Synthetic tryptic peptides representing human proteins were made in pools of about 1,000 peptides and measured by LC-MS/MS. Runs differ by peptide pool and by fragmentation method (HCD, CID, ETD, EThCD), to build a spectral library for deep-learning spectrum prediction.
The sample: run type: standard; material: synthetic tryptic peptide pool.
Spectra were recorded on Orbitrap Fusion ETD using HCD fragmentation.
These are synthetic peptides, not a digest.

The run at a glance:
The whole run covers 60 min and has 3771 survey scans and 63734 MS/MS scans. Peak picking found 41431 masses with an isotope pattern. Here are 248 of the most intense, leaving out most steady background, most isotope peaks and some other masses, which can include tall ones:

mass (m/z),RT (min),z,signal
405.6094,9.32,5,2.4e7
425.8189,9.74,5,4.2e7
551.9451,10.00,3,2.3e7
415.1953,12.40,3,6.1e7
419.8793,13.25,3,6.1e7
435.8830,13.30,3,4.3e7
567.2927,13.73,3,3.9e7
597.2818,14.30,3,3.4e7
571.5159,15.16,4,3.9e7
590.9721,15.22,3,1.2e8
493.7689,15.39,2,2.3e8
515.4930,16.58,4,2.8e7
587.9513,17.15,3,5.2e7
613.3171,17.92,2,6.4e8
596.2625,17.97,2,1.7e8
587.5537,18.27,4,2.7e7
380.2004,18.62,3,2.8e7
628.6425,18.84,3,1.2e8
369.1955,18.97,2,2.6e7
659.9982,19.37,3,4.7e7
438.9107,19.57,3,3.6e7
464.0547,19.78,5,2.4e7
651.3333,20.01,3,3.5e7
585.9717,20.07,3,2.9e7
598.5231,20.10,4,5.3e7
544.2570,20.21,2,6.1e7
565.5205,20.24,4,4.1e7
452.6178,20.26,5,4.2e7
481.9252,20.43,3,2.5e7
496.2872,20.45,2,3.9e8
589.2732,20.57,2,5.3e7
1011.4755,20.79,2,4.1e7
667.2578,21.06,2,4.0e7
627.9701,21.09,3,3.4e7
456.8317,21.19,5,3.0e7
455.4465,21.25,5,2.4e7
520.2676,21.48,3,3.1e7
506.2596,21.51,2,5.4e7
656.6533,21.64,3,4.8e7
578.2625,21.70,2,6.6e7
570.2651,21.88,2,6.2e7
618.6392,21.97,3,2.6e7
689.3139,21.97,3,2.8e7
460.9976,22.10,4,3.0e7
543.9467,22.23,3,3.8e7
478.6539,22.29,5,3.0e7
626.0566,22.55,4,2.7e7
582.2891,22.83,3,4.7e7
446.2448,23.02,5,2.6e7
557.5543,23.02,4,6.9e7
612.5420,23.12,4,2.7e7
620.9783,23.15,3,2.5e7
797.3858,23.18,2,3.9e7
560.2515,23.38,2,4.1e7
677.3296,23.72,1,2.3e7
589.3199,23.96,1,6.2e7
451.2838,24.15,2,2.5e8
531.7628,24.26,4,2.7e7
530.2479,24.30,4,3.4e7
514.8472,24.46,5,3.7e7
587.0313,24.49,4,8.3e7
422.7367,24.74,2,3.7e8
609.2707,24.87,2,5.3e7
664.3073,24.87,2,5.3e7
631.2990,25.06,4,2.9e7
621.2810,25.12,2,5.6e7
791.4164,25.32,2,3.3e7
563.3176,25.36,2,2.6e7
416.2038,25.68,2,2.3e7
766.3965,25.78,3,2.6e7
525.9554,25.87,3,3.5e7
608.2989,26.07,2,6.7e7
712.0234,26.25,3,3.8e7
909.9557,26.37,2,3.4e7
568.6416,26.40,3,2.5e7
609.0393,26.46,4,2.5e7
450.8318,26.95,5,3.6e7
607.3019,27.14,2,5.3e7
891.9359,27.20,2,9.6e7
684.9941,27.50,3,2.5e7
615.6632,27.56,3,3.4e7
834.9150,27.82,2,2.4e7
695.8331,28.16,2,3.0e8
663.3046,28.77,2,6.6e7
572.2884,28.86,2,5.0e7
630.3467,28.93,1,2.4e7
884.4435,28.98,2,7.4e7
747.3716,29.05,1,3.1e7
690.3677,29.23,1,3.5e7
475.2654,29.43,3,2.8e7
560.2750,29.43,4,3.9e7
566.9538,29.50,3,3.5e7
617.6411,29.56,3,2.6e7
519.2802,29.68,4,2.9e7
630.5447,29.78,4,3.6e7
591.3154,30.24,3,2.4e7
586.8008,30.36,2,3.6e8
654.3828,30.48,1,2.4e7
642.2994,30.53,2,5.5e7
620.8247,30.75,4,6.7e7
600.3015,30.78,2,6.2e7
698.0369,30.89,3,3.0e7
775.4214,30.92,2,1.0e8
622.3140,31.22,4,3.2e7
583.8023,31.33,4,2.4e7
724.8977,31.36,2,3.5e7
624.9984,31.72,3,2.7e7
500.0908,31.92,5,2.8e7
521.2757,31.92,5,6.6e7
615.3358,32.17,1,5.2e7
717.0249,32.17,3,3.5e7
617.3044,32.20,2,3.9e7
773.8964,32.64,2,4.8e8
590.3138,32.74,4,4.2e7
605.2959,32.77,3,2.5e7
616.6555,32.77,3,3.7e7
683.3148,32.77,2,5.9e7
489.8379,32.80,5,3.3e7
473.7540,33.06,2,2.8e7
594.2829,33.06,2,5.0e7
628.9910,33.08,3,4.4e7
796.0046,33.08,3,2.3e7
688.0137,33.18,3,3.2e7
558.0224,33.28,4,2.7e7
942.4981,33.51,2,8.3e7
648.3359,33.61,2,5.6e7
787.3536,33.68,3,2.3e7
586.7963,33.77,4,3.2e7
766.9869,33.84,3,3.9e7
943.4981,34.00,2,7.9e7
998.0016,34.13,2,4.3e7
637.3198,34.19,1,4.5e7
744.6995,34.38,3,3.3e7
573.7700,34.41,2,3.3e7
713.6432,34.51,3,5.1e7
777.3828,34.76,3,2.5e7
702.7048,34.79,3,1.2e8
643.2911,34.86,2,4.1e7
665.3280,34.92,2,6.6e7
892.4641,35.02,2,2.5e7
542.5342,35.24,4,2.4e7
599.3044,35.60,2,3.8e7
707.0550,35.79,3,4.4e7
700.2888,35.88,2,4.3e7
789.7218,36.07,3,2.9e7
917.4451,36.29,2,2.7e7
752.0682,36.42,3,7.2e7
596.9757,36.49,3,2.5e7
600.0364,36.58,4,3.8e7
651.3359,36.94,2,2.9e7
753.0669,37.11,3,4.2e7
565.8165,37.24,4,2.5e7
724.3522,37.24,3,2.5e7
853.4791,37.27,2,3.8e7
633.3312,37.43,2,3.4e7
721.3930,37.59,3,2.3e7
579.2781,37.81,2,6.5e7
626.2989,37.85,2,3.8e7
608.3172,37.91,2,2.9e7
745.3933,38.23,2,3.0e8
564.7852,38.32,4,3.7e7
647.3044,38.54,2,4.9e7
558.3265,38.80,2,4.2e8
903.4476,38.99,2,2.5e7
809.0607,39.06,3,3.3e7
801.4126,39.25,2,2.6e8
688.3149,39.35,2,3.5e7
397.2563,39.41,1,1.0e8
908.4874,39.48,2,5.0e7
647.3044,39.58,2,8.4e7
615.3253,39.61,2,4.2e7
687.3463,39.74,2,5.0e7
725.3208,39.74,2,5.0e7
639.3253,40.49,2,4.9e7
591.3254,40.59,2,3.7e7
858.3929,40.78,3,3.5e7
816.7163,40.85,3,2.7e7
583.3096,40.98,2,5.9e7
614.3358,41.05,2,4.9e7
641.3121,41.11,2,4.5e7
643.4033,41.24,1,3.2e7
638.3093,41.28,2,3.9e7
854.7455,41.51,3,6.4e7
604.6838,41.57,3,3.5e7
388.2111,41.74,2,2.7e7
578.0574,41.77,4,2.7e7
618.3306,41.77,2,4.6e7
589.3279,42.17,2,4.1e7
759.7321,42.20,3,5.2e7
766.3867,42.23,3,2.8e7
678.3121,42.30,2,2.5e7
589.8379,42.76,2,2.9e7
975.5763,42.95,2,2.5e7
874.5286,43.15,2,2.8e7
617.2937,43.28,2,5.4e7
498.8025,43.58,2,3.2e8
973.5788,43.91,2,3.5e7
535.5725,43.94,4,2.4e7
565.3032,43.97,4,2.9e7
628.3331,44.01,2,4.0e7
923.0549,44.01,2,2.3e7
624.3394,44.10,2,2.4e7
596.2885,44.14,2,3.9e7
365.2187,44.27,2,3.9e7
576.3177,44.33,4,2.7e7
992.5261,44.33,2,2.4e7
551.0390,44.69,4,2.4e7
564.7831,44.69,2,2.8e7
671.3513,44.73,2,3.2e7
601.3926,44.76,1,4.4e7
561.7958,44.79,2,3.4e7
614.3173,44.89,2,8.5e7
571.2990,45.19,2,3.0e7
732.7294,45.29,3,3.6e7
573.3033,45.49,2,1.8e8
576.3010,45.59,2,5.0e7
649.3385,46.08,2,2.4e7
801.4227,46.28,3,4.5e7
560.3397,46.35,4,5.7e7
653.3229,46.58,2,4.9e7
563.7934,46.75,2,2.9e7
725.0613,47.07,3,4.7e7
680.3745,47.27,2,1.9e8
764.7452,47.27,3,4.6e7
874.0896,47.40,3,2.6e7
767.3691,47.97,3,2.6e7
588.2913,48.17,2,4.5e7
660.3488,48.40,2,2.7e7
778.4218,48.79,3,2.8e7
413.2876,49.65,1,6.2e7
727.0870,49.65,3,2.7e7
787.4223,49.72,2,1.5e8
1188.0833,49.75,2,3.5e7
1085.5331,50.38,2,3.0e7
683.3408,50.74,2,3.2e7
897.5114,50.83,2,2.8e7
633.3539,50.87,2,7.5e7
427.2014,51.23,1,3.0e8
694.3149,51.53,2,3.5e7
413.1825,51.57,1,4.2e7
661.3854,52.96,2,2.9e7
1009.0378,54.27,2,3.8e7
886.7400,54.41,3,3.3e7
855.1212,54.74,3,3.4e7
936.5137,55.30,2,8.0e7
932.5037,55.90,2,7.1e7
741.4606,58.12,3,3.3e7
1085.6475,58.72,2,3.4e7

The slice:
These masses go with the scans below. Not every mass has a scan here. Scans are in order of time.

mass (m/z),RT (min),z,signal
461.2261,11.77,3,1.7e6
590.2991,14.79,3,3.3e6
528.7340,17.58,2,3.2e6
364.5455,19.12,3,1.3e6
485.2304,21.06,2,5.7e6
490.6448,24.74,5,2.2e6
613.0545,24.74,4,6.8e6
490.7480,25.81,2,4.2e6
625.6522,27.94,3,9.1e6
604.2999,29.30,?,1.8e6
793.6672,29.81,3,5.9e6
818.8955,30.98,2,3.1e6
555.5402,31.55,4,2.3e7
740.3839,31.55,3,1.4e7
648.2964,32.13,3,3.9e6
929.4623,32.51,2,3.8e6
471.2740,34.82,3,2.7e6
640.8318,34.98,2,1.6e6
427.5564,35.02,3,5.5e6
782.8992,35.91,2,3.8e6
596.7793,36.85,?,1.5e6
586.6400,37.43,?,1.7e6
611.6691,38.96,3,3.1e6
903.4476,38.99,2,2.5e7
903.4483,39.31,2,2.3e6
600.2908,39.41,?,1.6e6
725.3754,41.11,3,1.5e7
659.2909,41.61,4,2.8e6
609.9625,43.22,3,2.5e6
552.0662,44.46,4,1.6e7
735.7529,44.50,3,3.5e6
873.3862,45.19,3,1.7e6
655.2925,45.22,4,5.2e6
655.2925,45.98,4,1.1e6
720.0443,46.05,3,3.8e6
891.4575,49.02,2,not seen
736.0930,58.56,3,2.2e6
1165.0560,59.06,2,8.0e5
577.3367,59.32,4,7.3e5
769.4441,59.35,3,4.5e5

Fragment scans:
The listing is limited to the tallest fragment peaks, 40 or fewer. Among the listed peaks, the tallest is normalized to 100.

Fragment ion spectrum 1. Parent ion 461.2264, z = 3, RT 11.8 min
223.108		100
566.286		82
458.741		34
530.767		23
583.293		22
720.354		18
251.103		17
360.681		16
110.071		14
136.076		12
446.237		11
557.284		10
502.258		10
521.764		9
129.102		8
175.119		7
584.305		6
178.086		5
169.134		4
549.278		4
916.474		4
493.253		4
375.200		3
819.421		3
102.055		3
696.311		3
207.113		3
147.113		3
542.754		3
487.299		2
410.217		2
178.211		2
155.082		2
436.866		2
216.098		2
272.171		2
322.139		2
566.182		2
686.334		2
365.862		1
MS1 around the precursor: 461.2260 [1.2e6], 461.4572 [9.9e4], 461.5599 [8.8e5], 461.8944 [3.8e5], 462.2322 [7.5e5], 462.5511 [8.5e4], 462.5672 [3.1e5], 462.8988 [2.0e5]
Best hit: SYAGSPVHHAAER (confidence 0.99)
Peak labels:
- Imm-E, 102.06
- Imm-H, 110.07
- Imm-Y, 136.08
- y1, 175.12
- AGS internal, 216.10
- a2, 223.11
- b2, 251.10
- b3, 322.14
- y6^2, 360.68
- y3, 375.20
- y7^2, 410.22
- y4, 446.24
- y8^2, 458.74
- y9-H2O^2, 493.25
- y9^2, 502.26
- y10-H2O^2, 521.76
- y10^2, 530.77
- y11-H2O^2, 557.28
- y11^2, 566.29
- y5, 583.29
- y5 iso1, 584.31
- y6, 720.35
- y7, 819.42
- y8, 916.47

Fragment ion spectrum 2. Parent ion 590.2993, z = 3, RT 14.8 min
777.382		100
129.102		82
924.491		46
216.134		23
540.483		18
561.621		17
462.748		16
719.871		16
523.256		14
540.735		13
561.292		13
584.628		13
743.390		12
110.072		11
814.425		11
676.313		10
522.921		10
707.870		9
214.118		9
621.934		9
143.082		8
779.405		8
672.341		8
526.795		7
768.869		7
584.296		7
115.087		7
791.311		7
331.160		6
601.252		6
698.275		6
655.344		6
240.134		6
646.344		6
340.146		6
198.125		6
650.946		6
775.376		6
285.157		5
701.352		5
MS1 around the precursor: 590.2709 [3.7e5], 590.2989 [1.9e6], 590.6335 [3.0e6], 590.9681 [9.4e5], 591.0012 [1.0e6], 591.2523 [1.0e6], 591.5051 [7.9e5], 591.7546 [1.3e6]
Best hit: SKDEEQKPQQRPDLA (confidence 0.90)
Peak labels:
- b2-H2O, 198.13
- b2, 216.13
- b3, 331.16
- y8^2, 462.75
- y9^2, 526.80
- y14^3, 561.29
- y14^3 iso1, 561.62
- p-H2O^3, 584.30
- p-NH3^3, 584.63
- y11-H2O^2, 646.34
- y11^2, 655.34
- y12^2, 719.87
- y13-NH3^2, 768.87
- y13^2, 777.38
- y8, 924.49

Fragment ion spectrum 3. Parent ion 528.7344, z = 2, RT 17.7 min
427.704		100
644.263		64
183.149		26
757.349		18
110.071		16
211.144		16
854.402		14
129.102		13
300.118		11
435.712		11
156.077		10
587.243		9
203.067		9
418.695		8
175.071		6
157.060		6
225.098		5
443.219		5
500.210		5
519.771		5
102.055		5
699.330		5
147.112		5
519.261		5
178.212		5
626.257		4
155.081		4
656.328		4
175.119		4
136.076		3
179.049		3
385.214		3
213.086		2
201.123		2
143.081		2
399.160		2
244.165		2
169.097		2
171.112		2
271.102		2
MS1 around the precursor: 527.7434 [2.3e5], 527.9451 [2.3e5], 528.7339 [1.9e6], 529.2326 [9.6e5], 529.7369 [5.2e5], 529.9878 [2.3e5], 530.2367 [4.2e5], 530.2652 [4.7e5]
Best hit: SDPLGSTQDH (confidence 0.99)
Peak labels:
- Imm-H, 110.07
- y1, 156.08
- LG internal, 171.11
- a2, 175.07
- PL-CO internal, 183.15
- b2, 203.07
- PL internal, 211.14
- DP internal, 213.09
- y2, 271.10
- b3, 300.12
- y3, 399.16
- y8-H2O^2, 418.70
- y8^2, 427.70
- y4, 500.21
- y5, 587.24
- y6-H2O, 626.26
- y6, 644.26
- y7, 757.35
- y8, 854.40

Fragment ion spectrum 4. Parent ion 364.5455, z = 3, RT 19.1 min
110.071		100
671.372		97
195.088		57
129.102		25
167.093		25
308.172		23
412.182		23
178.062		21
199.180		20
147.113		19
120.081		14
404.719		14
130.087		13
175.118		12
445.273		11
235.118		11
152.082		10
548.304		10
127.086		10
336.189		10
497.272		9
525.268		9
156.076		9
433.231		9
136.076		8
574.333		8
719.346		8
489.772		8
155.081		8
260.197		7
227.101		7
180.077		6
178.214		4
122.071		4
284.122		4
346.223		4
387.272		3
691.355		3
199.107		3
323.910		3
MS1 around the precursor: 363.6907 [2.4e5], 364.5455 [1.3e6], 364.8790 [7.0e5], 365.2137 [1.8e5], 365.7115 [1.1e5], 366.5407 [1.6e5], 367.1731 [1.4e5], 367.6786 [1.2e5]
Best hit: LIGHPEGQIK (confidence 0.99)
Peak labels:
- Imm-H, 110.07
- y1-H2O, 129.10
- y1-NH3, 130.09
- y1, 147.11
- GH-CO internal, 167.09
- GH internal, 195.09
- PE-CO internal, 199.11
- a2, 199.18
- PE internal, 227.10
- HP internal, 235.12
- y2, 260.20
- PEG internal, 284.12
- IGH internal, 308.17
- y6^2, 336.19
- y7^2, 404.72
- PEGQ internal, 412.18
- y8^2, 433.23
- y4, 445.27
- y9^2, 489.77
- PEGQI internal, 525.27
- y6, 671.37

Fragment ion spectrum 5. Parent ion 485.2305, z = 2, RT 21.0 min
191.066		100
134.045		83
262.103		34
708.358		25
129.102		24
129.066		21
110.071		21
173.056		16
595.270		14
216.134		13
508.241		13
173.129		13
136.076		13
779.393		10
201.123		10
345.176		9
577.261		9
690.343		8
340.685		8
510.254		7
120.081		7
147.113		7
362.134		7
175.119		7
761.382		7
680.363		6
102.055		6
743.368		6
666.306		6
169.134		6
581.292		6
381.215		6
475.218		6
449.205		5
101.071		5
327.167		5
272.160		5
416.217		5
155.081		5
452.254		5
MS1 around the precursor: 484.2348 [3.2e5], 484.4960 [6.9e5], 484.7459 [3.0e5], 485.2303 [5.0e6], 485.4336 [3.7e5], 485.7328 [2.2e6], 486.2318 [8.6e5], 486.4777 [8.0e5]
Best hit: SKEYSIAGD (confidence 0.99)
Peak labels:
- AG-CO internal, 101.07
- Imm-E, 102.06
- AG internal, 129.07
- y1, 134.05
- Imm-Y, 136.08
- y2-H2O, 173.06
- SI-CO internal, 173.13
- y2, 191.07
- SI internal, 201.12
- b2, 216.13
- y3, 262.10
- SIA internal, 272.16
- b3-H2O, 327.17
- b3, 345.18
- b4, 508.24
- b5-H2O, 577.26
- b5, 595.27
- a6, 680.36
- b6-H2O, 690.34
- b6, 708.36
- b7-H2O, 761.38
- b7, 779.39

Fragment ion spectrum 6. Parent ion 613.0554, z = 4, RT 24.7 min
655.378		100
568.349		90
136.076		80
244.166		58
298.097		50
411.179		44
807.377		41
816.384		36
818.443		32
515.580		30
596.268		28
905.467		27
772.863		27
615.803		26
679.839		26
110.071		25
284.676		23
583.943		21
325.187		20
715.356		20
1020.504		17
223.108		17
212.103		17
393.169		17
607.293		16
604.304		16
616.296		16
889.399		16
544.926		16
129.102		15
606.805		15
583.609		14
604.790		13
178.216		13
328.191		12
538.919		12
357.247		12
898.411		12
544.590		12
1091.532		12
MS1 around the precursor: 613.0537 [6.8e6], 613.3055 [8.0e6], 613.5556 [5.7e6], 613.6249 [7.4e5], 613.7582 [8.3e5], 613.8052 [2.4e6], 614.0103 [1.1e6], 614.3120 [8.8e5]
Best hit: HC[Carbamidomethyl]IPEKNHTLQADSYSPNLPK (confidence 0.99)
Peak labels:
- Imm-H, 110.07
- y1-H2O, 129.10
- Imm-Y, 136.08
- PN internal, 212.10
- y2, 244.17
- y5^2, 284.68
- b2, 298.10
- PNL internal, 325.19
- y6^2, 328.19
- y3, 357.25
- b3-H2O, 393.17
- b3, 411.18
- b13^3, 515.58
- b14^3, 544.59
- b14^3 iso1, 544.93
- y5, 568.35
- b10-H2O^2, 606.81
- b10-NH3^2, 607.29
- b10^2, 615.80
- b10^2 iso1, 616.30
- y6, 655.38
- b11^2, 679.84
- b12^2, 715.36
- b13^2, 772.86
- b14-H2O^2, 807.38
- b14^2, 816.38
- y7, 818.44
- b15-NH3^2, 889.40
- y8, 905.47
- y9, 1020.50
- y10, 1091.53

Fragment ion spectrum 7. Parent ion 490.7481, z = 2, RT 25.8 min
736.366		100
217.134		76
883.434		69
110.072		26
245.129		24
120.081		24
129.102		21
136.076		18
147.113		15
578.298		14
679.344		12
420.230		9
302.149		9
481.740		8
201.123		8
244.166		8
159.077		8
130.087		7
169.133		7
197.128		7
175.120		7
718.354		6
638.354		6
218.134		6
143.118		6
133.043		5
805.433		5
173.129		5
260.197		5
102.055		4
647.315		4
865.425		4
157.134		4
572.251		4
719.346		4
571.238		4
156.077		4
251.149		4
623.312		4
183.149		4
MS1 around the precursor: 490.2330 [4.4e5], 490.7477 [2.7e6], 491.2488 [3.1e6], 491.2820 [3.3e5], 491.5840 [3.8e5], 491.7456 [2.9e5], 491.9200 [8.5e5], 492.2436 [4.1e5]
Best hit: PFGTSAC[Carbamidomethyl]LK (confidence 0.99)
Peak labels:
- Imm-F, 120.08
- y1-H2O, 129.10
- y1-NH3, 130.09
- Imm-C(cam), 133.04
- y1, 147.11
- GT internal, 159.08
- a2, 217.13
- a2 iso1, 218.13
- b2, 245.13
- y2, 260.20
- b3, 302.15
- y3, 420.23
- p-H2O^2, 481.74
- y5, 578.30
- y6, 679.34
- y7-H2O, 718.35
- y7-NH3, 719.35
- y7, 736.37
- y8-H2O, 865.43
- y8, 883.43

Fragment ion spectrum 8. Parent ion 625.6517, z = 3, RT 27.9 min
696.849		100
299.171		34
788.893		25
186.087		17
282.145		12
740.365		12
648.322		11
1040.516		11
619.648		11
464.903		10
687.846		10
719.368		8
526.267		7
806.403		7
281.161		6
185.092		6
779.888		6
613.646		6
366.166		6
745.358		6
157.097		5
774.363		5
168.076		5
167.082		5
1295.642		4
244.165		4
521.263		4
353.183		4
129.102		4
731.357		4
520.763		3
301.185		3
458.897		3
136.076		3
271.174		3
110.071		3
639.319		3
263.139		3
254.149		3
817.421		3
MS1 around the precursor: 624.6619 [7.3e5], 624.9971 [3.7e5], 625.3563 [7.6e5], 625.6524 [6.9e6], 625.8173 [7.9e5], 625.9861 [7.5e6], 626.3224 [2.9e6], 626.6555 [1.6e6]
Best hit: QGLPSPPGTPHSPSYAGPK (confidence 0.99)
Peak labels:
- Imm-H, 110.07
- y1-H2O, 129.10
- Imm-Y, 136.08
- PS-CO internal, 157.10
- PS-H2O internal, 167.08
- b2-H2O, 168.08
- PS internal, 185.09
- b2, 186.09
- y2, 244.17
- a3, 271.17
- b3-H2O, 281.16
- b3-NH3, 282.15
- b3, 299.17
- y3, 301.19
- PPGT internal, 353.18
- y10^2, 520.76
- y10^2 iso1, 521.26
- b11-H2O^2, 526.27
- p-H2O^3, 619.65
- y13-H2O^2, 639.32
- y13^2, 648.32
- y14-H2O^2, 687.85
- y14^2, 696.85
- y7, 719.37
- y15-H2O^2, 731.36
- y15^2, 740.37
- y16-H2O^2, 779.89
- y16^2, 788.89
- y8, 806.40
- b9-H2O, 817.42
- y10, 1040.52
- y13, 1295.64

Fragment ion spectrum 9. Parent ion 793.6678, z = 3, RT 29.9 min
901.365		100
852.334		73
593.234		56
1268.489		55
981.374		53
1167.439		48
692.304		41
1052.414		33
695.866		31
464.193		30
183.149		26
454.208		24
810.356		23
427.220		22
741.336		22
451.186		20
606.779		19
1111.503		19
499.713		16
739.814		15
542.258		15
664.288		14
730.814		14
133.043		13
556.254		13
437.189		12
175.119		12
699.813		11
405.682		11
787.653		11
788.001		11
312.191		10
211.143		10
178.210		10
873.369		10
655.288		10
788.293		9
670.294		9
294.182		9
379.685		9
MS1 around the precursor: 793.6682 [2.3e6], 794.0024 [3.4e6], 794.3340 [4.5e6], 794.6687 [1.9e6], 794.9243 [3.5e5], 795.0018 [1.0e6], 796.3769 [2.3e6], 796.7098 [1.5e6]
Best hit: LSTHAC[Carbamidomethyl]AC[Carbamidomethyl]PLTDAEC[Carbamidomethyl]VEC[Carbamidomethyl]ER (confidence 0.99)
Peak labels:
- Imm-C(cam), 133.04
- y1, 175.12
- PL-CO internal, 183.15
- PL internal, 211.14
- PLT-H2O internal, 294.18
- PLT internal, 312.19
- PLTD internal, 427.22
- b8^2, 451.19
- y3, 464.19
- b9^2, 499.71
- b10^2, 556.25
- y4, 593.23
- b11^2, 606.78
- b12-H2O^2, 655.29
- b12^2, 664.29
- b6, 670.29
- y5, 692.30
- b13^2, 699.81
- y12-H2O^2, 730.81
- y12^2, 739.81
- b7, 741.34
- y6, 852.33
- a8, 873.37
- b8, 901.37
- y7, 981.37
- y8, 1052.41
- b10, 1111.50
- y9, 1167.44
- y10, 1268.49

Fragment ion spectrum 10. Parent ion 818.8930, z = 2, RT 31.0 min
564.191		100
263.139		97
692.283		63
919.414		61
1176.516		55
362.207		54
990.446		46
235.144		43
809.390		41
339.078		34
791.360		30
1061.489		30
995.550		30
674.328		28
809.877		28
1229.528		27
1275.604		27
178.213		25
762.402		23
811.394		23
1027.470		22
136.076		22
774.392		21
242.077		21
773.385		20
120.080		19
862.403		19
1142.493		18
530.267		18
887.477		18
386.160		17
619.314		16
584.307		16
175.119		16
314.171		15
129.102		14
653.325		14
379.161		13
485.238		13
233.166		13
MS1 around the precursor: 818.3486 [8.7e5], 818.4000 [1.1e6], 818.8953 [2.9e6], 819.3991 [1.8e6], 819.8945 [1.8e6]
Best hit: YVVVDAAGAVKPQC[Carbamidomethyl]C[Carbamidomethyl] (confidence 0.99)
Peak labels:
- Imm-Y, 136.08
- a2, 235.14
- b2, 263.14
- VVD internal, 314.17
- y2, 339.08
- b3, 362.21
- y4, 564.19
- y5, 692.28
- y6, 791.36
- p-H2O^2, 809.88
- y7, 862.40
- y8, 919.41
- y9, 990.45
- y10, 1061.49
- y11, 1176.52
- y12, 1275.60

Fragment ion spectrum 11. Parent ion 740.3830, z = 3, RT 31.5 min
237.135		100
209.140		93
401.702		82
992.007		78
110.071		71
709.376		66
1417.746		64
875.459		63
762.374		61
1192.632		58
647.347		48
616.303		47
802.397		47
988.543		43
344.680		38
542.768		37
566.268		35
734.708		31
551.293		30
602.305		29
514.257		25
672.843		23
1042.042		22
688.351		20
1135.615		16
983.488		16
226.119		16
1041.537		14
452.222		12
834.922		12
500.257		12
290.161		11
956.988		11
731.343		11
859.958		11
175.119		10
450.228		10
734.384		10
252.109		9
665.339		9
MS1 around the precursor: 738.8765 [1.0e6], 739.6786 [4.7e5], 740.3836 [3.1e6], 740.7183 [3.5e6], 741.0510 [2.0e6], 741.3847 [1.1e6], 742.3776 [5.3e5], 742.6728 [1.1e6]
Best hit: HVAATAHNPQGFLIDTSQGVR (confidence 0.99)
Peak labels:
- Imm-H, 110.07
- y1, 175.12
- a2, 209.14
- PQ internal, 226.12
- b2, 237.14
- HN internal, 252.11
- b3-H2O, 290.16
- b7^2, 344.68
- b8^2, 401.70
- b9^2, 450.23
- b10^2, 514.26
- b11^2, 542.77
- b6, 551.29
- b12^2, 616.30
- y6, 647.35
- b13^2, 672.84
- b7, 688.35
- y13^2, 709.38
- p-H2O^3, 734.38
- p-NH3^3, 734.71
- y7, 762.37
- b8, 802.40
- y15^2, 834.92
- y8, 875.46
- y19-NH3^2, 983.49
- y9, 988.54
- y19^2, 992.01
- y20^2, 1041.54
- y20^2 iso1, 1042.04
- y10, 1135.62
- y11, 1192.63
- y13, 1417.75

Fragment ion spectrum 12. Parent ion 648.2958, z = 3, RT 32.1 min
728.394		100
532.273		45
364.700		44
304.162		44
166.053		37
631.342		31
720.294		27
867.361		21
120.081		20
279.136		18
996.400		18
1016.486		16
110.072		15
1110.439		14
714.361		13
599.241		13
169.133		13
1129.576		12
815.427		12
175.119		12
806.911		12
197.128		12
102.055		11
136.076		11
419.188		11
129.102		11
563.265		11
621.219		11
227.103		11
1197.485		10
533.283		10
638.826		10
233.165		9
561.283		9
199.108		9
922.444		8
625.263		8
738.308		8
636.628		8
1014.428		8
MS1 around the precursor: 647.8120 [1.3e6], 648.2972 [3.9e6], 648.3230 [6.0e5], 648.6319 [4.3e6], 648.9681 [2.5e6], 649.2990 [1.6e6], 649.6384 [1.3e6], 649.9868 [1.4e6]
Best hit: EGGEEHVFENSPVLDER (confidence 0.99)
Peak labels:
- a1, 102.06
- Imm-H, 110.07
- Imm-F, 120.08
- PV-CO internal, 169.13
- y1, 175.12
- PV internal, 197.13
- y2, 304.16
- y6^2, 364.70
- y3, 419.19
- y4, 532.27
- y4 iso1, 533.28
- b11-H2O^2, 599.24
- y5, 631.34
- b7-H2O, 720.29
- y6, 728.39
- b7, 738.31
- y7, 815.43
- b8-H2O, 867.36
- b9-H2O, 996.40
- b11-H2O, 1197.49

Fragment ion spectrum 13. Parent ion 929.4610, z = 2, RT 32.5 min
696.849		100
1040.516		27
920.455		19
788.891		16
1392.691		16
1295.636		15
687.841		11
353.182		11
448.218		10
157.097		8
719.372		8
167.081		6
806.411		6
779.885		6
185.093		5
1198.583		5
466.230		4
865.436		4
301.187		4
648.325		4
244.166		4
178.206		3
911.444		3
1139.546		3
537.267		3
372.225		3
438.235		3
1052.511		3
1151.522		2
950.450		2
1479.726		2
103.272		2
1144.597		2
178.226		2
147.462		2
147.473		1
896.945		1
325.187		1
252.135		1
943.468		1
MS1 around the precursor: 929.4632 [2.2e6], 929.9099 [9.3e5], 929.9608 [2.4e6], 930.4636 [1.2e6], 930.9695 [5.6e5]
Against scan 8, the neutral mass is about 17.03 Da lighter. The peaks in common include that scan's y3, y7, y8, y10, y13, y13^2, y14^2 and y16^2.
Best hit: [Gln->pyro-Glu]-QGLPSPPGTPHSPSYAGPK (confidence 0.99)
Peak labels:
- PS-CO internal, 157.10
- PS-H2O internal, 167.08
- PS internal, 185.09
- y2, 244.17
- PPG internal, 252.14
- y3, 301.19
- PPGT internal, 353.18
- y4, 372.23
- a5, 438.24
- b5-H2O, 448.22
- b5, 466.23
- PSPPGT internal, 537.27
- y13^2, 648.33
- y14-H2O^2, 687.84
- y14^2, 696.85
- y7, 719.37
- y16-H2O^2, 779.89
- y16^2, 788.89
- y8, 806.41
- y18-NH3^2, 865.44
- p-H2O^2, 920.46
- y9, 943.47
- y10, 1040.52
- b11, 1052.51
- b12, 1139.55
- y12, 1198.58
- y13, 1295.64
- y14, 1392.69
- y15, 1479.73

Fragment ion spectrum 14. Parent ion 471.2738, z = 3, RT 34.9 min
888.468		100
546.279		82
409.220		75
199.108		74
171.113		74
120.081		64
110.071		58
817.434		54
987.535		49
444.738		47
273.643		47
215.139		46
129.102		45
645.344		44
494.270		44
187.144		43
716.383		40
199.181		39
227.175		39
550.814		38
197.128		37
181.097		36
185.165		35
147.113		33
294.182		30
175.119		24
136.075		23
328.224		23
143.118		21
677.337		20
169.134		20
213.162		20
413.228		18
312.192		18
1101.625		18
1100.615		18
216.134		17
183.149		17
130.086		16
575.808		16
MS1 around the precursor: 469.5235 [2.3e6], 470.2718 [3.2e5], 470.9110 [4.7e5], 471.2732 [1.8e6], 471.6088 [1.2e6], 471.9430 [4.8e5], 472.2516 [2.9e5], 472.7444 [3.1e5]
Best hit: PTILVATAVHAYR (confidence 0.99)
Peak labels:
- Imm-H, 110.07
- Imm-Y, 136.08
- a2, 171.11
- y1, 175.12
- b2-H2O, 181.10
- LV-CO internal, 185.17
- TI-CO internal, 187.14
- TI-H2O internal, 197.13
- b2, 199.11
- IL-CO internal, 199.18
- LV internal, 213.16
- TI internal, 215.14
- IL internal, 227.18
- y4^2, 273.64
- b3-H2O, 294.18
- b3, 312.19
- TIL internal, 328.22
- y3, 409.22
- y8^2, 444.74
- y9^2, 494.27
- y4, 546.28
- y10^2, 550.81
- y5, 645.34
- y6, 716.38
- y7, 817.43
- y8, 888.47
- y9, 987.54
- y10, 1100.62
- y10 iso1, 1101.63

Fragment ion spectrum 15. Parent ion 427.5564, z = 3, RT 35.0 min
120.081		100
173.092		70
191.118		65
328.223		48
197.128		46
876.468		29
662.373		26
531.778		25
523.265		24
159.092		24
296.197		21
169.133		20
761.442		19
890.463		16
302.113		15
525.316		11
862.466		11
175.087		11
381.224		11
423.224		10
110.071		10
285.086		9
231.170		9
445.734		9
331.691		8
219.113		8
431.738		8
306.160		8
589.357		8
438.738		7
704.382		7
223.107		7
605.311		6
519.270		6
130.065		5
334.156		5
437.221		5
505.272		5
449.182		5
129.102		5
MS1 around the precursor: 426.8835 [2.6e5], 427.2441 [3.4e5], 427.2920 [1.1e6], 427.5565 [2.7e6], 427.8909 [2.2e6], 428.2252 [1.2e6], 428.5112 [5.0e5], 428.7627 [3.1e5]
Best hit: AFWDVHRPVPG (confidence 0.99)
Peak labels:
- Imm-H, 110.07
- Imm-F, 120.08
- Imm-W, 159.09
- PV-CO internal, 169.13
- y2, 173.09
- a2, 191.12
- PV internal, 197.13
- b2, 219.11
- WD internal, 302.11
- FW-CO internal, 306.16
- y6^2, 331.69
- FW internal, 334.16
- y7^2, 381.22
- y8^2, 438.74
- FWD internal, 449.18
- y9-NH3^2, 523.27
- y5, 525.32
- y9^2, 531.78
- y10^2, 605.31
- y6, 662.37
- y7, 761.44
- y8, 876.47

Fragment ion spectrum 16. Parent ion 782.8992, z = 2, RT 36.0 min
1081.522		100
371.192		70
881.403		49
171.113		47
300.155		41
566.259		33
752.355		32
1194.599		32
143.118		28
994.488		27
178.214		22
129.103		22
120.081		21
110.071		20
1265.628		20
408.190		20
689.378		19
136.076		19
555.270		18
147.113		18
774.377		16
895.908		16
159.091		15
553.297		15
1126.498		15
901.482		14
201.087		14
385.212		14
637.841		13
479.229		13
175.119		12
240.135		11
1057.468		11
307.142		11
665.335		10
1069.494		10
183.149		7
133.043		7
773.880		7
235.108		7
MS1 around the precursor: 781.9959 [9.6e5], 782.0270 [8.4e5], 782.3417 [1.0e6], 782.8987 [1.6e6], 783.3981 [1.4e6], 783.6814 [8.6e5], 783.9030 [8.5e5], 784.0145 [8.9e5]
Best hit: AVEAISLESVSATC[Carbamidomethyl]K (confidence 0.99)
Peak labels:
- y1-H2O, 129.10
- Imm-C(cam), 133.04
- a2, 143.12
- y1, 147.11
- b2, 171.11
- EA internal, 201.09
- b3, 300.16
- y2, 307.14
- b4, 371.19
- y3, 408.19
- y4, 479.23
- b6-H2O, 553.30
- y5, 566.26
- y6, 665.34
- y7, 752.36
- p-H2O^2, 773.88
- p-NH3^2, 774.38
- y8, 881.40
- y9, 994.49
- y10, 1081.52
- y11, 1194.60
- y12, 1265.63

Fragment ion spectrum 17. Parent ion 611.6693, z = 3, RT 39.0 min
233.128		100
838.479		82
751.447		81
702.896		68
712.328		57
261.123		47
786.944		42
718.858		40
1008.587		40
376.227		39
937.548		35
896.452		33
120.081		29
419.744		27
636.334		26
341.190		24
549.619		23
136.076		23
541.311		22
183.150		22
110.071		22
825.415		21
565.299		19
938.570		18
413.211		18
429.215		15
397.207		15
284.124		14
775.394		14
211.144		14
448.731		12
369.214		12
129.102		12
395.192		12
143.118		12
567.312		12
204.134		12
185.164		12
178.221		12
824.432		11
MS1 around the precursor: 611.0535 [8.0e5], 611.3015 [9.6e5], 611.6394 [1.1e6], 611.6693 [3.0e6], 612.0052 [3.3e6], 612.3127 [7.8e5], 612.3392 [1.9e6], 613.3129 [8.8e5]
Best hit: PYPAPEGIAVSPLSLHGK (confidence 0.99)
Peak labels:
- Imm-H, 110.07
- y1-H2O, 129.10
- Imm-Y, 136.08
- PL-CO internal, 183.15
- y2, 204.13
- PL internal, 211.14
- a2, 233.13
- b2, 261.12
- PEG internal, 284.12
- y3, 341.19
- y7^2, 376.23
- PAPE internal, 395.19
- PEGI internal, 397.21
- y8^2, 419.74
- b4, 429.22
- y5, 541.31
- PAPEGI internal, 565.30
- PEGIAV internal, 567.31
- y14^2, 702.90
- b7, 712.33
- y7, 751.45
- y16^2, 786.94
- b8, 825.42
- y8, 838.48
- b9, 896.45
- y9, 937.55
- y10, 1008.59

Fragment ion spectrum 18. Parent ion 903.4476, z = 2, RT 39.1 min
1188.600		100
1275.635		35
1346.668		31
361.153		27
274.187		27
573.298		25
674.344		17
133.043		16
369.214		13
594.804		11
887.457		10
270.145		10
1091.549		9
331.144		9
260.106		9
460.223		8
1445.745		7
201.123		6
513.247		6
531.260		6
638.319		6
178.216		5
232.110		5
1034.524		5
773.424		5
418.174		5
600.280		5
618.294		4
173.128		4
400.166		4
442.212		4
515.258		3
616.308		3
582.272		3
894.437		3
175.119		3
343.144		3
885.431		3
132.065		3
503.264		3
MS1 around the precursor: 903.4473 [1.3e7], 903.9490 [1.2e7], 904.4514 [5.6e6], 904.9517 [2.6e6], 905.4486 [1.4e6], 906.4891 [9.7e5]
Best hit: SLC[Carbamidomethyl]VASPGFNVTPSDVR (confidence 0.99)
Peak labels:
- Imm-C(cam), 133.04
- a2, 173.13
- y1, 175.12
- b2, 201.12
- C[Carbamidomethyl]V-CO internal, 232.11
- C[Carbamidomethyl]V internal, 260.11
- y2, 274.19
- C[Carbamidomethyl]VA internal, 331.14
- b3-H2O, 343.14
- b3, 361.15
- C[Carbamidomethyl]VAS internal, 418.17
- b4-H2O, 442.21
- b4, 460.22
- a5, 503.26
- b5-H2O, 513.25
- PGFNV internal, 515.26
- b5, 531.26
- y5, 573.30
- y11^2, 594.80
- b6-H2O, 600.28
- PGFNVT internal, 616.31
- b6, 618.29
- y12^2, 638.32
- y6, 674.34
- y8, 887.46
- p-H2O^2, 894.44
- y9, 1034.52
- y10, 1091.55
- y11, 1188.60
- y12, 1275.64
- y13, 1346.67
- y14, 1445.75

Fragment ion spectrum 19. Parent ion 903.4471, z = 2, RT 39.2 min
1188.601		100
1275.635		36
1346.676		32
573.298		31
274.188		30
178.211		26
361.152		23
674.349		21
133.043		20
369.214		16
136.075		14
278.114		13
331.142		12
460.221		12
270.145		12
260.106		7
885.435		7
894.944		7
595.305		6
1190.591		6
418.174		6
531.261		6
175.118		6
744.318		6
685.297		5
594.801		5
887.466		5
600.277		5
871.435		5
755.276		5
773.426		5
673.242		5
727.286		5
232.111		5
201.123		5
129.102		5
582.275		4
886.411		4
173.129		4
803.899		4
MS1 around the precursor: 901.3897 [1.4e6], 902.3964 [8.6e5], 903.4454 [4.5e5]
The same precursor as scan 18 and at about the same time. The peaks in common include scan 18's y2, y5, y6, y8, y11, y11^2, y12 and y13.
Best hit: SLC[Carbamidomethyl]VASPGFNVTPSDVR (confidence 0.99)
Peak labels:
- Imm-C(cam), 133.04
- a2, 173.13
- y1, 175.12
- b2, 201.12
- C[Carbamidomethyl]V-CO internal, 232.11
- C[Carbamidomethyl]V internal, 260.11
- y2, 274.19
- C[Carbamidomethyl]VA internal, 331.14
- b3, 361.15
- C[Carbamidomethyl]VAS internal, 418.17
- b4, 460.22
- b5, 531.26
- y5, 573.30
- y11^2, 594.80
- y11^2 iso1, 595.31
- b6-H2O, 600.28
- y6, 674.35
- y7, 773.43
- y8, 887.47
- p-NH3^2, 894.94
- y11, 1188.60
- y12, 1275.64
- y13, 1346.68

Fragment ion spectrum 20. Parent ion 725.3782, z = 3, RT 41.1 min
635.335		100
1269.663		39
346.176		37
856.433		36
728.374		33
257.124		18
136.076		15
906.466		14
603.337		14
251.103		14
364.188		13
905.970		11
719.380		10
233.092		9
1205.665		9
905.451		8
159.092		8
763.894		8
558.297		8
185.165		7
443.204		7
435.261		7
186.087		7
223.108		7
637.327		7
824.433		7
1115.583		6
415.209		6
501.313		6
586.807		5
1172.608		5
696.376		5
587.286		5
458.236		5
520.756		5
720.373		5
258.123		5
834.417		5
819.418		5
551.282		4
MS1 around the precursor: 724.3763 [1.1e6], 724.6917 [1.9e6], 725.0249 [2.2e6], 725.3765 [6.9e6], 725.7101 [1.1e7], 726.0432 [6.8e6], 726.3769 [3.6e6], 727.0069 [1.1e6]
Best hit: YSLVGQAWPGPLADM[Oxidation]APTRK (confidence 0.99)
Peak labels:
- Imm-Y, 136.08
- Imm-W, 159.09
- GQ internal, 186.09
- a2, 223.11
- b2-H2O, 233.09
- b2, 251.10
- GQA internal, 257.12
- AW internal, 258.12
- b3-H2O, 346.18
- b3, 364.19
- GQAW internal, 443.20
- y4, 501.31
- PGPLAD internal, 551.28
- y10^2, 558.30
- y11^2, 586.81
- y12-CH4SO^2, 603.34
- y12^2, 635.34
- y13-CH4SO^2, 696.38
- y13^2, 728.37
- y14^2, 763.89
- y16-CH4SO^2, 824.43
- y7, 834.42
- y16^2, 856.43
- b8, 905.45
- y17^2, 905.97
- y17^2 iso1, 906.47
- y10, 1115.58
- y11, 1172.61
- y12-CH4SO, 1205.67
- b12, 1269.66

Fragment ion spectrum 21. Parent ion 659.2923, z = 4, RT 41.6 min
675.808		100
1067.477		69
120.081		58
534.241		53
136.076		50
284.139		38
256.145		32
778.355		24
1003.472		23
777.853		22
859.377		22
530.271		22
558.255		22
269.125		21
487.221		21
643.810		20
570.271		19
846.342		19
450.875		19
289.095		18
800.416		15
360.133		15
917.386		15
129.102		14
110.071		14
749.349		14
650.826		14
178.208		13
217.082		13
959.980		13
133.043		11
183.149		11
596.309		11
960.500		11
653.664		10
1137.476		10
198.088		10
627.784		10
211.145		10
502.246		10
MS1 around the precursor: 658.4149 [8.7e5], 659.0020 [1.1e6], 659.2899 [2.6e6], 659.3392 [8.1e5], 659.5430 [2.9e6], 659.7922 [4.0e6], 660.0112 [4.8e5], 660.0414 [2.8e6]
Best hit: AGC[Carbamidomethyl]APLM[Oxidation]EAYGFPWPEM[Oxidation]LHC[Carbamidomethyl]HK (confidence 0.90)
Peak labels:
- Imm-H, 110.07
- Imm-F, 120.08
- y1-H2O, 129.10
- Imm-C(cam), 133.04
- Imm-Y, 136.08
- PL-CO internal, 183.15
- PL internal, 211.15
- PW-CO internal, 256.15
- PW internal, 284.14
- b3, 289.10
- b4, 360.13
- y10^3, 450.88
- PLM[Oxidation]E internal, 487.22
- y8-CH4SO^2, 502.25
- y8^2, 534.24
- PLM[Oxidation]EA internal, 558.26
- b6, 570.27
- y10-CH4SO^2, 643.81
- y10^2, 675.81
- y11^2, 749.35
- y12^2, 777.85
- y12^2 iso1, 778.36
- b8, 846.34
- y13^2, 859.38
- b9, 917.39
- y8-CH4SO, 1003.47
- y8, 1067.48
- b11, 1137.48

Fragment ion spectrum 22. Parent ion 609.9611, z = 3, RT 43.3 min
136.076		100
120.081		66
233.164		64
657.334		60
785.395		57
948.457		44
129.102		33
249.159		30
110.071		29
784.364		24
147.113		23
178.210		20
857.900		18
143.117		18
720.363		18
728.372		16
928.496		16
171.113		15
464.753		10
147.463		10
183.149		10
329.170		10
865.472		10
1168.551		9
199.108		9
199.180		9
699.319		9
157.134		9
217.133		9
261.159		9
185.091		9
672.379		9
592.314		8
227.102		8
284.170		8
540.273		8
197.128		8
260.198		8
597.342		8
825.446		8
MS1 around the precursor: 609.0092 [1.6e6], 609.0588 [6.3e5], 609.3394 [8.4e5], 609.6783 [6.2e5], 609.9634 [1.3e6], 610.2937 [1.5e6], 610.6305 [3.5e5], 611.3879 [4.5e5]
Best hit: IFGLNDGYYGAPFEHK (confidence 0.99)
Peak labels:
- Imm-H, 110.07
- Imm-F, 120.08
- y1-H2O, 129.10
- Imm-Y, 136.08
- GL-CO internal, 143.12
- y1, 147.11
- GL internal, 171.11
- a2, 233.16
- b2, 261.16
- y2, 284.17
- y5^2, 329.17
- y5, 657.33
- y12^2, 699.32
- y6, 728.37
- y14^2, 784.36
- y7, 785.40
- y15^2, 857.90
- y8, 948.46
- y10, 1168.55

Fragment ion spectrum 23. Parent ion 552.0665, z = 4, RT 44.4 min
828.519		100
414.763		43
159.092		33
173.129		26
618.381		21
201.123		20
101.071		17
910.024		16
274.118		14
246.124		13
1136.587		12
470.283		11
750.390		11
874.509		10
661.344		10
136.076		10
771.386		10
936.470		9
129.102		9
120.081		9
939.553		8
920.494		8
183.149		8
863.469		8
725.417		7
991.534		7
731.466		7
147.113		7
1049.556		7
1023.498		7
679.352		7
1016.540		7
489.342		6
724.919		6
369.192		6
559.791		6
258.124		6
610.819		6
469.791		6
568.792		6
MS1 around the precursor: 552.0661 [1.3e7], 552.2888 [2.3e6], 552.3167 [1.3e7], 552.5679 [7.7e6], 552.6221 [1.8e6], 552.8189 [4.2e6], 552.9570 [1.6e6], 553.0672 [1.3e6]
Best hit: LSWASLVHGGGALQPIETLKK (confidence 0.99)
Peak labels:
- Imm-Q, 101.07
- y1-H2O, 129.10
- y1, 147.11
- Imm-W, 159.09
- a2, 173.13
- b2, 201.12
- SW-CO internal, 246.12
- WA internal, 258.12
- SW internal, 274.12
- b3-H2O, 369.19
- y7^2, 414.76
- y8-H2O^2, 469.79
- y8-NH3^2, 470.28
- y4, 489.34
- b12-H2O^2, 559.79
- b12^2, 568.79
- y5, 618.38
- y14^2, 724.92
- y14^2 iso1, 725.42
- y6, 731.47
- y7, 828.52
- y17^2, 874.51
- y18^2, 910.02
- y8-NH3, 939.55
- b12, 1136.59

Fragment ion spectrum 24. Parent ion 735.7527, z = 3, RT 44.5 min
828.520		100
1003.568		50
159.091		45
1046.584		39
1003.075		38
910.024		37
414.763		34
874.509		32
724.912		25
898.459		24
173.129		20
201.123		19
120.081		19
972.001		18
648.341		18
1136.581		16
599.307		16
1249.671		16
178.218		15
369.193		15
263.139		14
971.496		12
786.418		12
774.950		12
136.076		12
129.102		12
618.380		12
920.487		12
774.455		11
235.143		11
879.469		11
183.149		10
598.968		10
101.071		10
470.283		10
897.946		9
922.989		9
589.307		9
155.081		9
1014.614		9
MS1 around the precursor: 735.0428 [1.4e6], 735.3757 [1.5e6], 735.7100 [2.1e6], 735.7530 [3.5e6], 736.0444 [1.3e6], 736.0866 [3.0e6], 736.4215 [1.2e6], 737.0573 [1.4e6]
Same neutral mass as scan 23, in a different charge state and at about the same time. Recurring here: that scan's b2, b12, y5, y7, y7^2, y14^2, y17^2 and y18^2.
Best hit: LSWASLVHGGGALQPIETLKK (confidence 0.99)
Peak labels:
- Imm-Q, 101.07
- y1-H2O, 129.10
- Imm-W, 159.09
- a2, 173.13
- b2, 201.12
- b3-H2O, 369.19
- y7^2, 414.76
- y8-NH3^2, 470.28
- y5, 618.38
- y14^2, 724.91
- y15^2, 774.46
- y15^2 iso1, 774.95
- y7, 828.52
- y17^2, 874.51
- y18^2, 910.02
- y19^2, 1003.08
- y19^2 iso1, 1003.57
- y20^2, 1046.58
- b12, 1136.58
- b13, 1249.67

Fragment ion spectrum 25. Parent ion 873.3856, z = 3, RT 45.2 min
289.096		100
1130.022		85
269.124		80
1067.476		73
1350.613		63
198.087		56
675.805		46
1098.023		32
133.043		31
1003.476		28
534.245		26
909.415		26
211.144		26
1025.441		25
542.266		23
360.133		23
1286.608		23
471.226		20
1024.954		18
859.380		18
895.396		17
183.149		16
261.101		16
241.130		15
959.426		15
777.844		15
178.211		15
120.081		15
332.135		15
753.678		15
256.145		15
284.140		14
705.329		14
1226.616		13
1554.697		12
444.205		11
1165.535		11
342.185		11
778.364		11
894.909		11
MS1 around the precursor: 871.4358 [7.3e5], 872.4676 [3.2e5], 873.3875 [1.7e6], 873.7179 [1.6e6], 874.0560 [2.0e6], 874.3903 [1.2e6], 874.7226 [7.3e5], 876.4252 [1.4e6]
Compared with scan 21, this peptide measures about 16.01 Da lighter. The peaks in common include scan 21's b3, b4, y8, y8^2, y10^2, y12^2 and y13^2.
Best hit: AGC[Carbamidomethyl]APLMEAYGFPWPEM[Oxidation]LHC[Carbamidomethyl]HK (confidence 0.90)
Peak labels:
- Imm-F, 120.08
- Imm-C(cam), 133.04
- PL-CO internal, 183.15
- PL internal, 211.14
- PW-CO internal, 256.15
- a3, 261.10
- PW internal, 284.14
- b3, 289.10
- a4, 332.14
- PLM internal, 342.19
- b4, 360.13
- y3, 444.21
- PLME internal, 471.23
- y8^2, 534.25
- PLMEA internal, 542.27
- y10^2, 675.81
- PLMEAY internal, 705.33
- y12^2, 777.84
- y13^2, 859.38
- y14^2, 894.91
- y14^2 iso1, 895.40
- y15^2, 959.43
- y8-CH4SO, 1003.48
- y16^2, 1024.95
- y16^2 iso1, 1025.44
- y8, 1067.48
- y18-CH4SO^2, 1098.02
- y18^2, 1130.02
- y19^2, 1165.54
- y10-CH4SO, 1286.61
- y10, 1350.61
- y12, 1554.70

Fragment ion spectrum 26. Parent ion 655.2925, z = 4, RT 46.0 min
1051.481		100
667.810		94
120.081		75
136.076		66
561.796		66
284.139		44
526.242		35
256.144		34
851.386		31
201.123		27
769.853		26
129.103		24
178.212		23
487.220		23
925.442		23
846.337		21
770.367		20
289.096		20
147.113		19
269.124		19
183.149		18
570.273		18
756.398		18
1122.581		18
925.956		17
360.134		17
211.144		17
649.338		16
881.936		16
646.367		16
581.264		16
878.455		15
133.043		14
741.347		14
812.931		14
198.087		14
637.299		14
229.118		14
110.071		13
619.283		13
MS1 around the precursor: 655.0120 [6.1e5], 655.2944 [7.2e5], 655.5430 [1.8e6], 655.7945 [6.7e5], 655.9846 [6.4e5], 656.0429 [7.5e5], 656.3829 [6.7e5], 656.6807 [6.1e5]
Compared with scan 21, the neutral mass is about 16.00 Da lighter. The peaks in common include that scan's b3, b4 and b6. Moved by the same mass, divided by the ion's charge: scan 21's y8 to 1051.48, y8^2 to 526.24, y10^2 to 667.81, y11^2 to 741.35, y12^2 to 769.85.
Best hit: AGC[Carbamidomethyl]APLM[Oxidation]EAYGFPWPEMLHC[Carbamidomethyl]HK (confidence 0.99)
Peak labels:
- Imm-H, 110.07
- Imm-F, 120.08
- y1-H2O, 129.10
- Imm-C(cam), 133.04
- Imm-Y, 136.08
- y1, 147.11
- PL-CO internal, 183.15
- PL internal, 211.14
- PW-CO internal, 256.14
- PW internal, 284.14
- b3, 289.10
- b4, 360.13
- PLM[Oxidation]E internal, 487.22
- y8^2, 526.24
- b6, 570.27
- y4, 581.26
- y9^2, 619.28
- y10^2, 667.81
- y11^2, 741.35
- y12^2, 769.85
- y12^2 iso1, 770.37
- y13^2, 851.39
- y8, 1051.48

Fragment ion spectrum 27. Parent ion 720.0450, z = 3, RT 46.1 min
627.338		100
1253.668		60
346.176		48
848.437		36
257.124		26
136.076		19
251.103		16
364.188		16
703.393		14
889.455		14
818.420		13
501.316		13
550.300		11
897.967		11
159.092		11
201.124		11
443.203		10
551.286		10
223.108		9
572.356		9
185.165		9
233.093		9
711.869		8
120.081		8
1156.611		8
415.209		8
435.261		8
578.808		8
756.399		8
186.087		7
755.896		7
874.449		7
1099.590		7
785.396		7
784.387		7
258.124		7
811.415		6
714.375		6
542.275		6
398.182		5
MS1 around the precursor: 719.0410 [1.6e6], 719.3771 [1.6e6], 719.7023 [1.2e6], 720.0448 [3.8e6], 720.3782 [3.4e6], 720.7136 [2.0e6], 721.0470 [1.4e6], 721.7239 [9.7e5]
Compared with scan 20, this peptide measures about 16.00 Da lighter. Shared peaks include that scan's b2, b3 and y4. Moved by the same mass, divided by the ion's charge: that scan's y7 to 818.42, y10 to 1099.59, y10^2 to 550.30, y11^2 to 578.81, y12^2 to 627.34.
Best hit: YSLVGQAWPGPLADMAPTRK (confidence 0.99)
Peak labels:
- Imm-Y, 136.08
- Imm-W, 159.09
- GQ internal, 186.09
- SL internal, 201.12
- a2, 223.11
- b2-H2O, 233.09
- b2, 251.10
- GQA internal, 257.12
- AW internal, 258.12
- b3-H2O, 346.18
- b3, 364.19
- GQAW internal, 443.20
- y4, 501.32
- y10^2, 550.30
- PGPLAD internal, 551.29
- y5, 572.36
- y11^2, 578.81
- y12^2, 627.34
- y6, 703.39
- y13-NH3^2, 711.87
- p-NH3^3, 714.38
- y14^2, 755.90
- y14^2 iso1, 756.40
- y15-NH3^2, 811.42
- y7, 818.42
- y16^2, 848.44
- y8, 889.46
- y17^2, 897.97
- y10, 1099.59
- y12, 1253.67

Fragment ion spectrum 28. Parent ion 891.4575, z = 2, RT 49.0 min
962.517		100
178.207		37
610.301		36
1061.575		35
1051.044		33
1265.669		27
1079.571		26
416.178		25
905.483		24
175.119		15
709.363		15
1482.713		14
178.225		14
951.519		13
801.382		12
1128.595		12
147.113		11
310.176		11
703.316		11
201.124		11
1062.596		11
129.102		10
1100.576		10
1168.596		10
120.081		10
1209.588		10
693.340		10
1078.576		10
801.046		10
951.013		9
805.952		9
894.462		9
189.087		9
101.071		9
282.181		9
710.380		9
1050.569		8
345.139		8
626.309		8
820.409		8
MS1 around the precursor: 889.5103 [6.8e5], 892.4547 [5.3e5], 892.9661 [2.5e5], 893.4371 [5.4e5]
Best hit: VSLGC[Carbamidomethyl]GFVGPVVGGWYK (confidence 0.99)
Peak labels:
- Imm-F, 120.08
- y1-H2O, 129.10
- y1, 147.11
- SL internal, 201.12
- b3-H2O, 282.18
- y2, 310.18
- y5, 610.30
- b7-H2O, 703.32
- y6, 709.36
- b8, 820.41
- y8, 905.48
- y9, 962.52
- y10, 1061.58
- y10 iso1, 1062.60
- y12, 1265.67
- y14, 1482.71

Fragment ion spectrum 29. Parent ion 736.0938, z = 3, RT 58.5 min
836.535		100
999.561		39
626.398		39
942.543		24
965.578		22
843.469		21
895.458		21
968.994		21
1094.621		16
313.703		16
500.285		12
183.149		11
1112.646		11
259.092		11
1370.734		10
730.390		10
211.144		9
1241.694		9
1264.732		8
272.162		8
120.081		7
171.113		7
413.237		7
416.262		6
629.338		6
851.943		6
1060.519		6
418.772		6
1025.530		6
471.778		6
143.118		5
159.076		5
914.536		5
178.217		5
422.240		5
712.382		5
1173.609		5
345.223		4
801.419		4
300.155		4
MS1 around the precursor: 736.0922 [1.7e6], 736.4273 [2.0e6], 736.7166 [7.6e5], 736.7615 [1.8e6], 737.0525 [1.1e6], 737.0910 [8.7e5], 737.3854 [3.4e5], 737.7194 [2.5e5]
Best hit: DRPLFTLVGLEEPLPLAGIR (confidence 0.99)
Peak labels:
- Imm-F, 120.08
- GL-CO internal, 143.12
- GL internal, 171.11
- PL-CO internal, 183.15
- PL internal, 211.14
- EE internal, 259.09
- GLE internal, 300.16
- y6^2, 313.70
- y3, 345.22
- b7-H2O^2, 413.24
- y4, 416.26
- y8^2, 418.77
- b7^2, 422.24
- b8^2, 471.78
- b9^2, 500.29
- y6, 626.40
- b5, 629.34
- b6-H2O, 712.38
- b6, 730.39
- y8, 836.54
- b7, 843.47
- a8, 914.54
- b8, 942.54
- y9, 965.58
- b9, 999.56
- y10, 1094.62
- b10, 1112.65
- b11, 1241.69
- y12, 1264.73
- b12, 1370.73

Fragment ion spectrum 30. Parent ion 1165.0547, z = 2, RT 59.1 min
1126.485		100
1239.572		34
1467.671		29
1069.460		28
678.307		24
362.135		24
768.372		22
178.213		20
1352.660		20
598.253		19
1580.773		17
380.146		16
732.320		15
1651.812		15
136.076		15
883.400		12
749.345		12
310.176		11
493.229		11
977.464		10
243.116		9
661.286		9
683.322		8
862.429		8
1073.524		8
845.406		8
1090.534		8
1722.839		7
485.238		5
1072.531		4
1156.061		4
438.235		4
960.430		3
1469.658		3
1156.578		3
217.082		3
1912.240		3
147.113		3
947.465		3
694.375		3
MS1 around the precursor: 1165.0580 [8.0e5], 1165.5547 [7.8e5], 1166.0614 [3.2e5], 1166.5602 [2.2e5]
Best hit: DTYLNAALDLLGGEDGLC[Carbamidomethyl]QYK (confidence 0.99)
Peak labels:
- Imm-Y, 136.08
- y1, 147.11
- b2, 217.08
- y2, 310.18
- b3-H2O, 362.14
- b3, 380.15
- y3, 438.24
- b4, 493.23
- b6-NH3, 661.29
- b6, 678.31
- b7-NH3, 732.32
- b7, 749.35
- y6, 768.37
- b8-NH3, 845.41
- b8, 862.43
- y7, 883.40
- b9-NH3, 960.43
- b9, 977.46
- y9, 1069.46
- b10-H2O, 1072.53
- b10-NH3, 1073.52
- b10, 1090.53
- y10, 1126.49
- p-H2O^2, 1156.06
- p-H2O^2 iso1, 1156.58
- y11, 1239.57
- y12, 1352.66
- y13, 1467.67
- y14, 1580.77
- y15, 1651.81
- y16, 1722.84

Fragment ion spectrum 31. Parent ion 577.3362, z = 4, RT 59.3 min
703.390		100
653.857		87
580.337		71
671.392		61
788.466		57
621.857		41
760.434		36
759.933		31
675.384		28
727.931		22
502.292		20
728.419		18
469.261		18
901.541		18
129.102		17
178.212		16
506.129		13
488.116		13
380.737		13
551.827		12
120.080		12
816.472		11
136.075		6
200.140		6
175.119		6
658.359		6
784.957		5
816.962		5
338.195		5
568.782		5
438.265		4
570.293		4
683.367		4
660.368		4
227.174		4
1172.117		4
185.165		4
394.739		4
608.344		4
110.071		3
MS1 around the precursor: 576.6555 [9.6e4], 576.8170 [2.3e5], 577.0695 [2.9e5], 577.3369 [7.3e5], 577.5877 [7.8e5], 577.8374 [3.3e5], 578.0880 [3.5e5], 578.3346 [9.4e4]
Best hit: AKYLAQIIVM[Oxidation]GVQVVGRAFAR (confidence 0.99)
Peak labels:
- Imm-F, 120.08
- Imm-Y, 136.08
- y1, 175.12
- b2, 200.14
- II internal, 227.17
- b6^2, 338.20
- b7^2, 394.74
- y8^2, 438.27
- y13^3, 469.26
- y9^2, 502.29
- y10^2, 551.83
- y11^2, 580.34
- y12-CH4SO^2, 621.86
- y12^2, 653.86
- b6-NH3, 658.36
- y13-CH4SO^2, 671.39
- b6, 675.38
- y13^2, 703.39
- y14-CH4SO^2, 727.93
- y14^2, 759.93
- y14^2 iso1, 760.43
- b7, 788.47
- y15^2, 816.47
- y15^2 iso1, 816.96
- b8, 901.54

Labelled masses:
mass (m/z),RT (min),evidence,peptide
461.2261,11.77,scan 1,SYAGSPVHHAAER
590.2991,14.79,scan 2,SKDEEQKPQQRPDLA
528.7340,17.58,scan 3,SDPLGSTQDH
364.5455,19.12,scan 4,LIGHPEGQIK
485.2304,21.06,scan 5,SKEYSIAGD
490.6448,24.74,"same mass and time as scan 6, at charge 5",HC[Carbamidomethyl]IPEKNHTLQADSYSPNLPK
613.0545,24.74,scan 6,HC[Carbamidomethyl]IPEKNHTLQADSYSPNLPK
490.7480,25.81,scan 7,PFGTSAC[Carbamidomethyl]LK
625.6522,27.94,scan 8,QGLPSPPGTPHSPSYAGPK
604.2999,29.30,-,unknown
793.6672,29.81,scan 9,LSTHAC[Carbamidomethyl]AC[Carbamidomethyl]PLTDAEC[Carbamidomethyl]VEC[Carbamidomethyl]ER
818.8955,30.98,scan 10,YVVVDAAGAVKPQC[Carbamidomethyl]C[Carbamidomethyl]
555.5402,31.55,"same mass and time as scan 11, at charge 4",HVAATAHNPQGFLIDTSQGVR
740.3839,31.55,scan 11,HVAATAHNPQGFLIDTSQGVR
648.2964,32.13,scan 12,EGGEEHVFENSPVLDER
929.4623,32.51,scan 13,[Gln->pyro-Glu]-QGLPSPPGTPHSPSYAGPK
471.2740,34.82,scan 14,PTILVATAVHAYR
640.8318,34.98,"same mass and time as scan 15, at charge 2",AFWDVHRPVPG
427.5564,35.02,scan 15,AFWDVHRPVPG
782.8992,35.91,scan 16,AVEAISLESVSATC[Carbamidomethyl]K
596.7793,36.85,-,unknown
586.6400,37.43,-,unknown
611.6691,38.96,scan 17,PYPAPEGIAVSPLSLHGK
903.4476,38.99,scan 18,SLC[Carbamidomethyl]VASPGFNVTPSDVR
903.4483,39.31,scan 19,SLC[Carbamidomethyl]VASPGFNVTPSDVR
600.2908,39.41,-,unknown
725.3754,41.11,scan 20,YSLVGQAWPGPLADM[Oxidation]APTRK
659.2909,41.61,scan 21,AGC[Carbamidomethyl]APLM[Oxidation]EAYGFPWPEM[Oxidation]LHC[Carbamidomethyl]HK
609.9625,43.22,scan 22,IFGLNDGYYGAPFEHK
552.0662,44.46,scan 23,LSWASLVHGGGALQPIETLKK
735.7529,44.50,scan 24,LSWASLVHGGGALQPIETLKK
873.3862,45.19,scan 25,AGC[Carbamidomethyl]APLMEAYGFPWPEM[Oxidation]LHC[Carbamidomethyl]HK
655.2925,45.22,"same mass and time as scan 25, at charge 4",AGC[Carbamidomethyl]APLMEAYGFPWPEM[Oxidation]LHC[Carbamidomethyl]HK
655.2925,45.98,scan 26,AGC[Carbamidomethyl]APLM[Oxidation]EAYGFPWPEMLHC[Carbamidomethyl]HK
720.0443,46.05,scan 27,YSLVGQAWPGPLADMAPTRK
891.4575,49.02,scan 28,VSLGC[Carbamidomethyl]GFVGPVVGGWYK
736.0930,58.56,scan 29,DRPLFTLVGLEEPLPLAGIR
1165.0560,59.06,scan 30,DTYLNAALDLLGGEDGLC[Carbamidomethyl]QYK
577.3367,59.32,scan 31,AKYLAQIIVM[Oxidation]GVQVVGRAFAR
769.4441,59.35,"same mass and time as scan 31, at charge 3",AKYLAQIIVM[Oxidation]GVQVVGRAFAR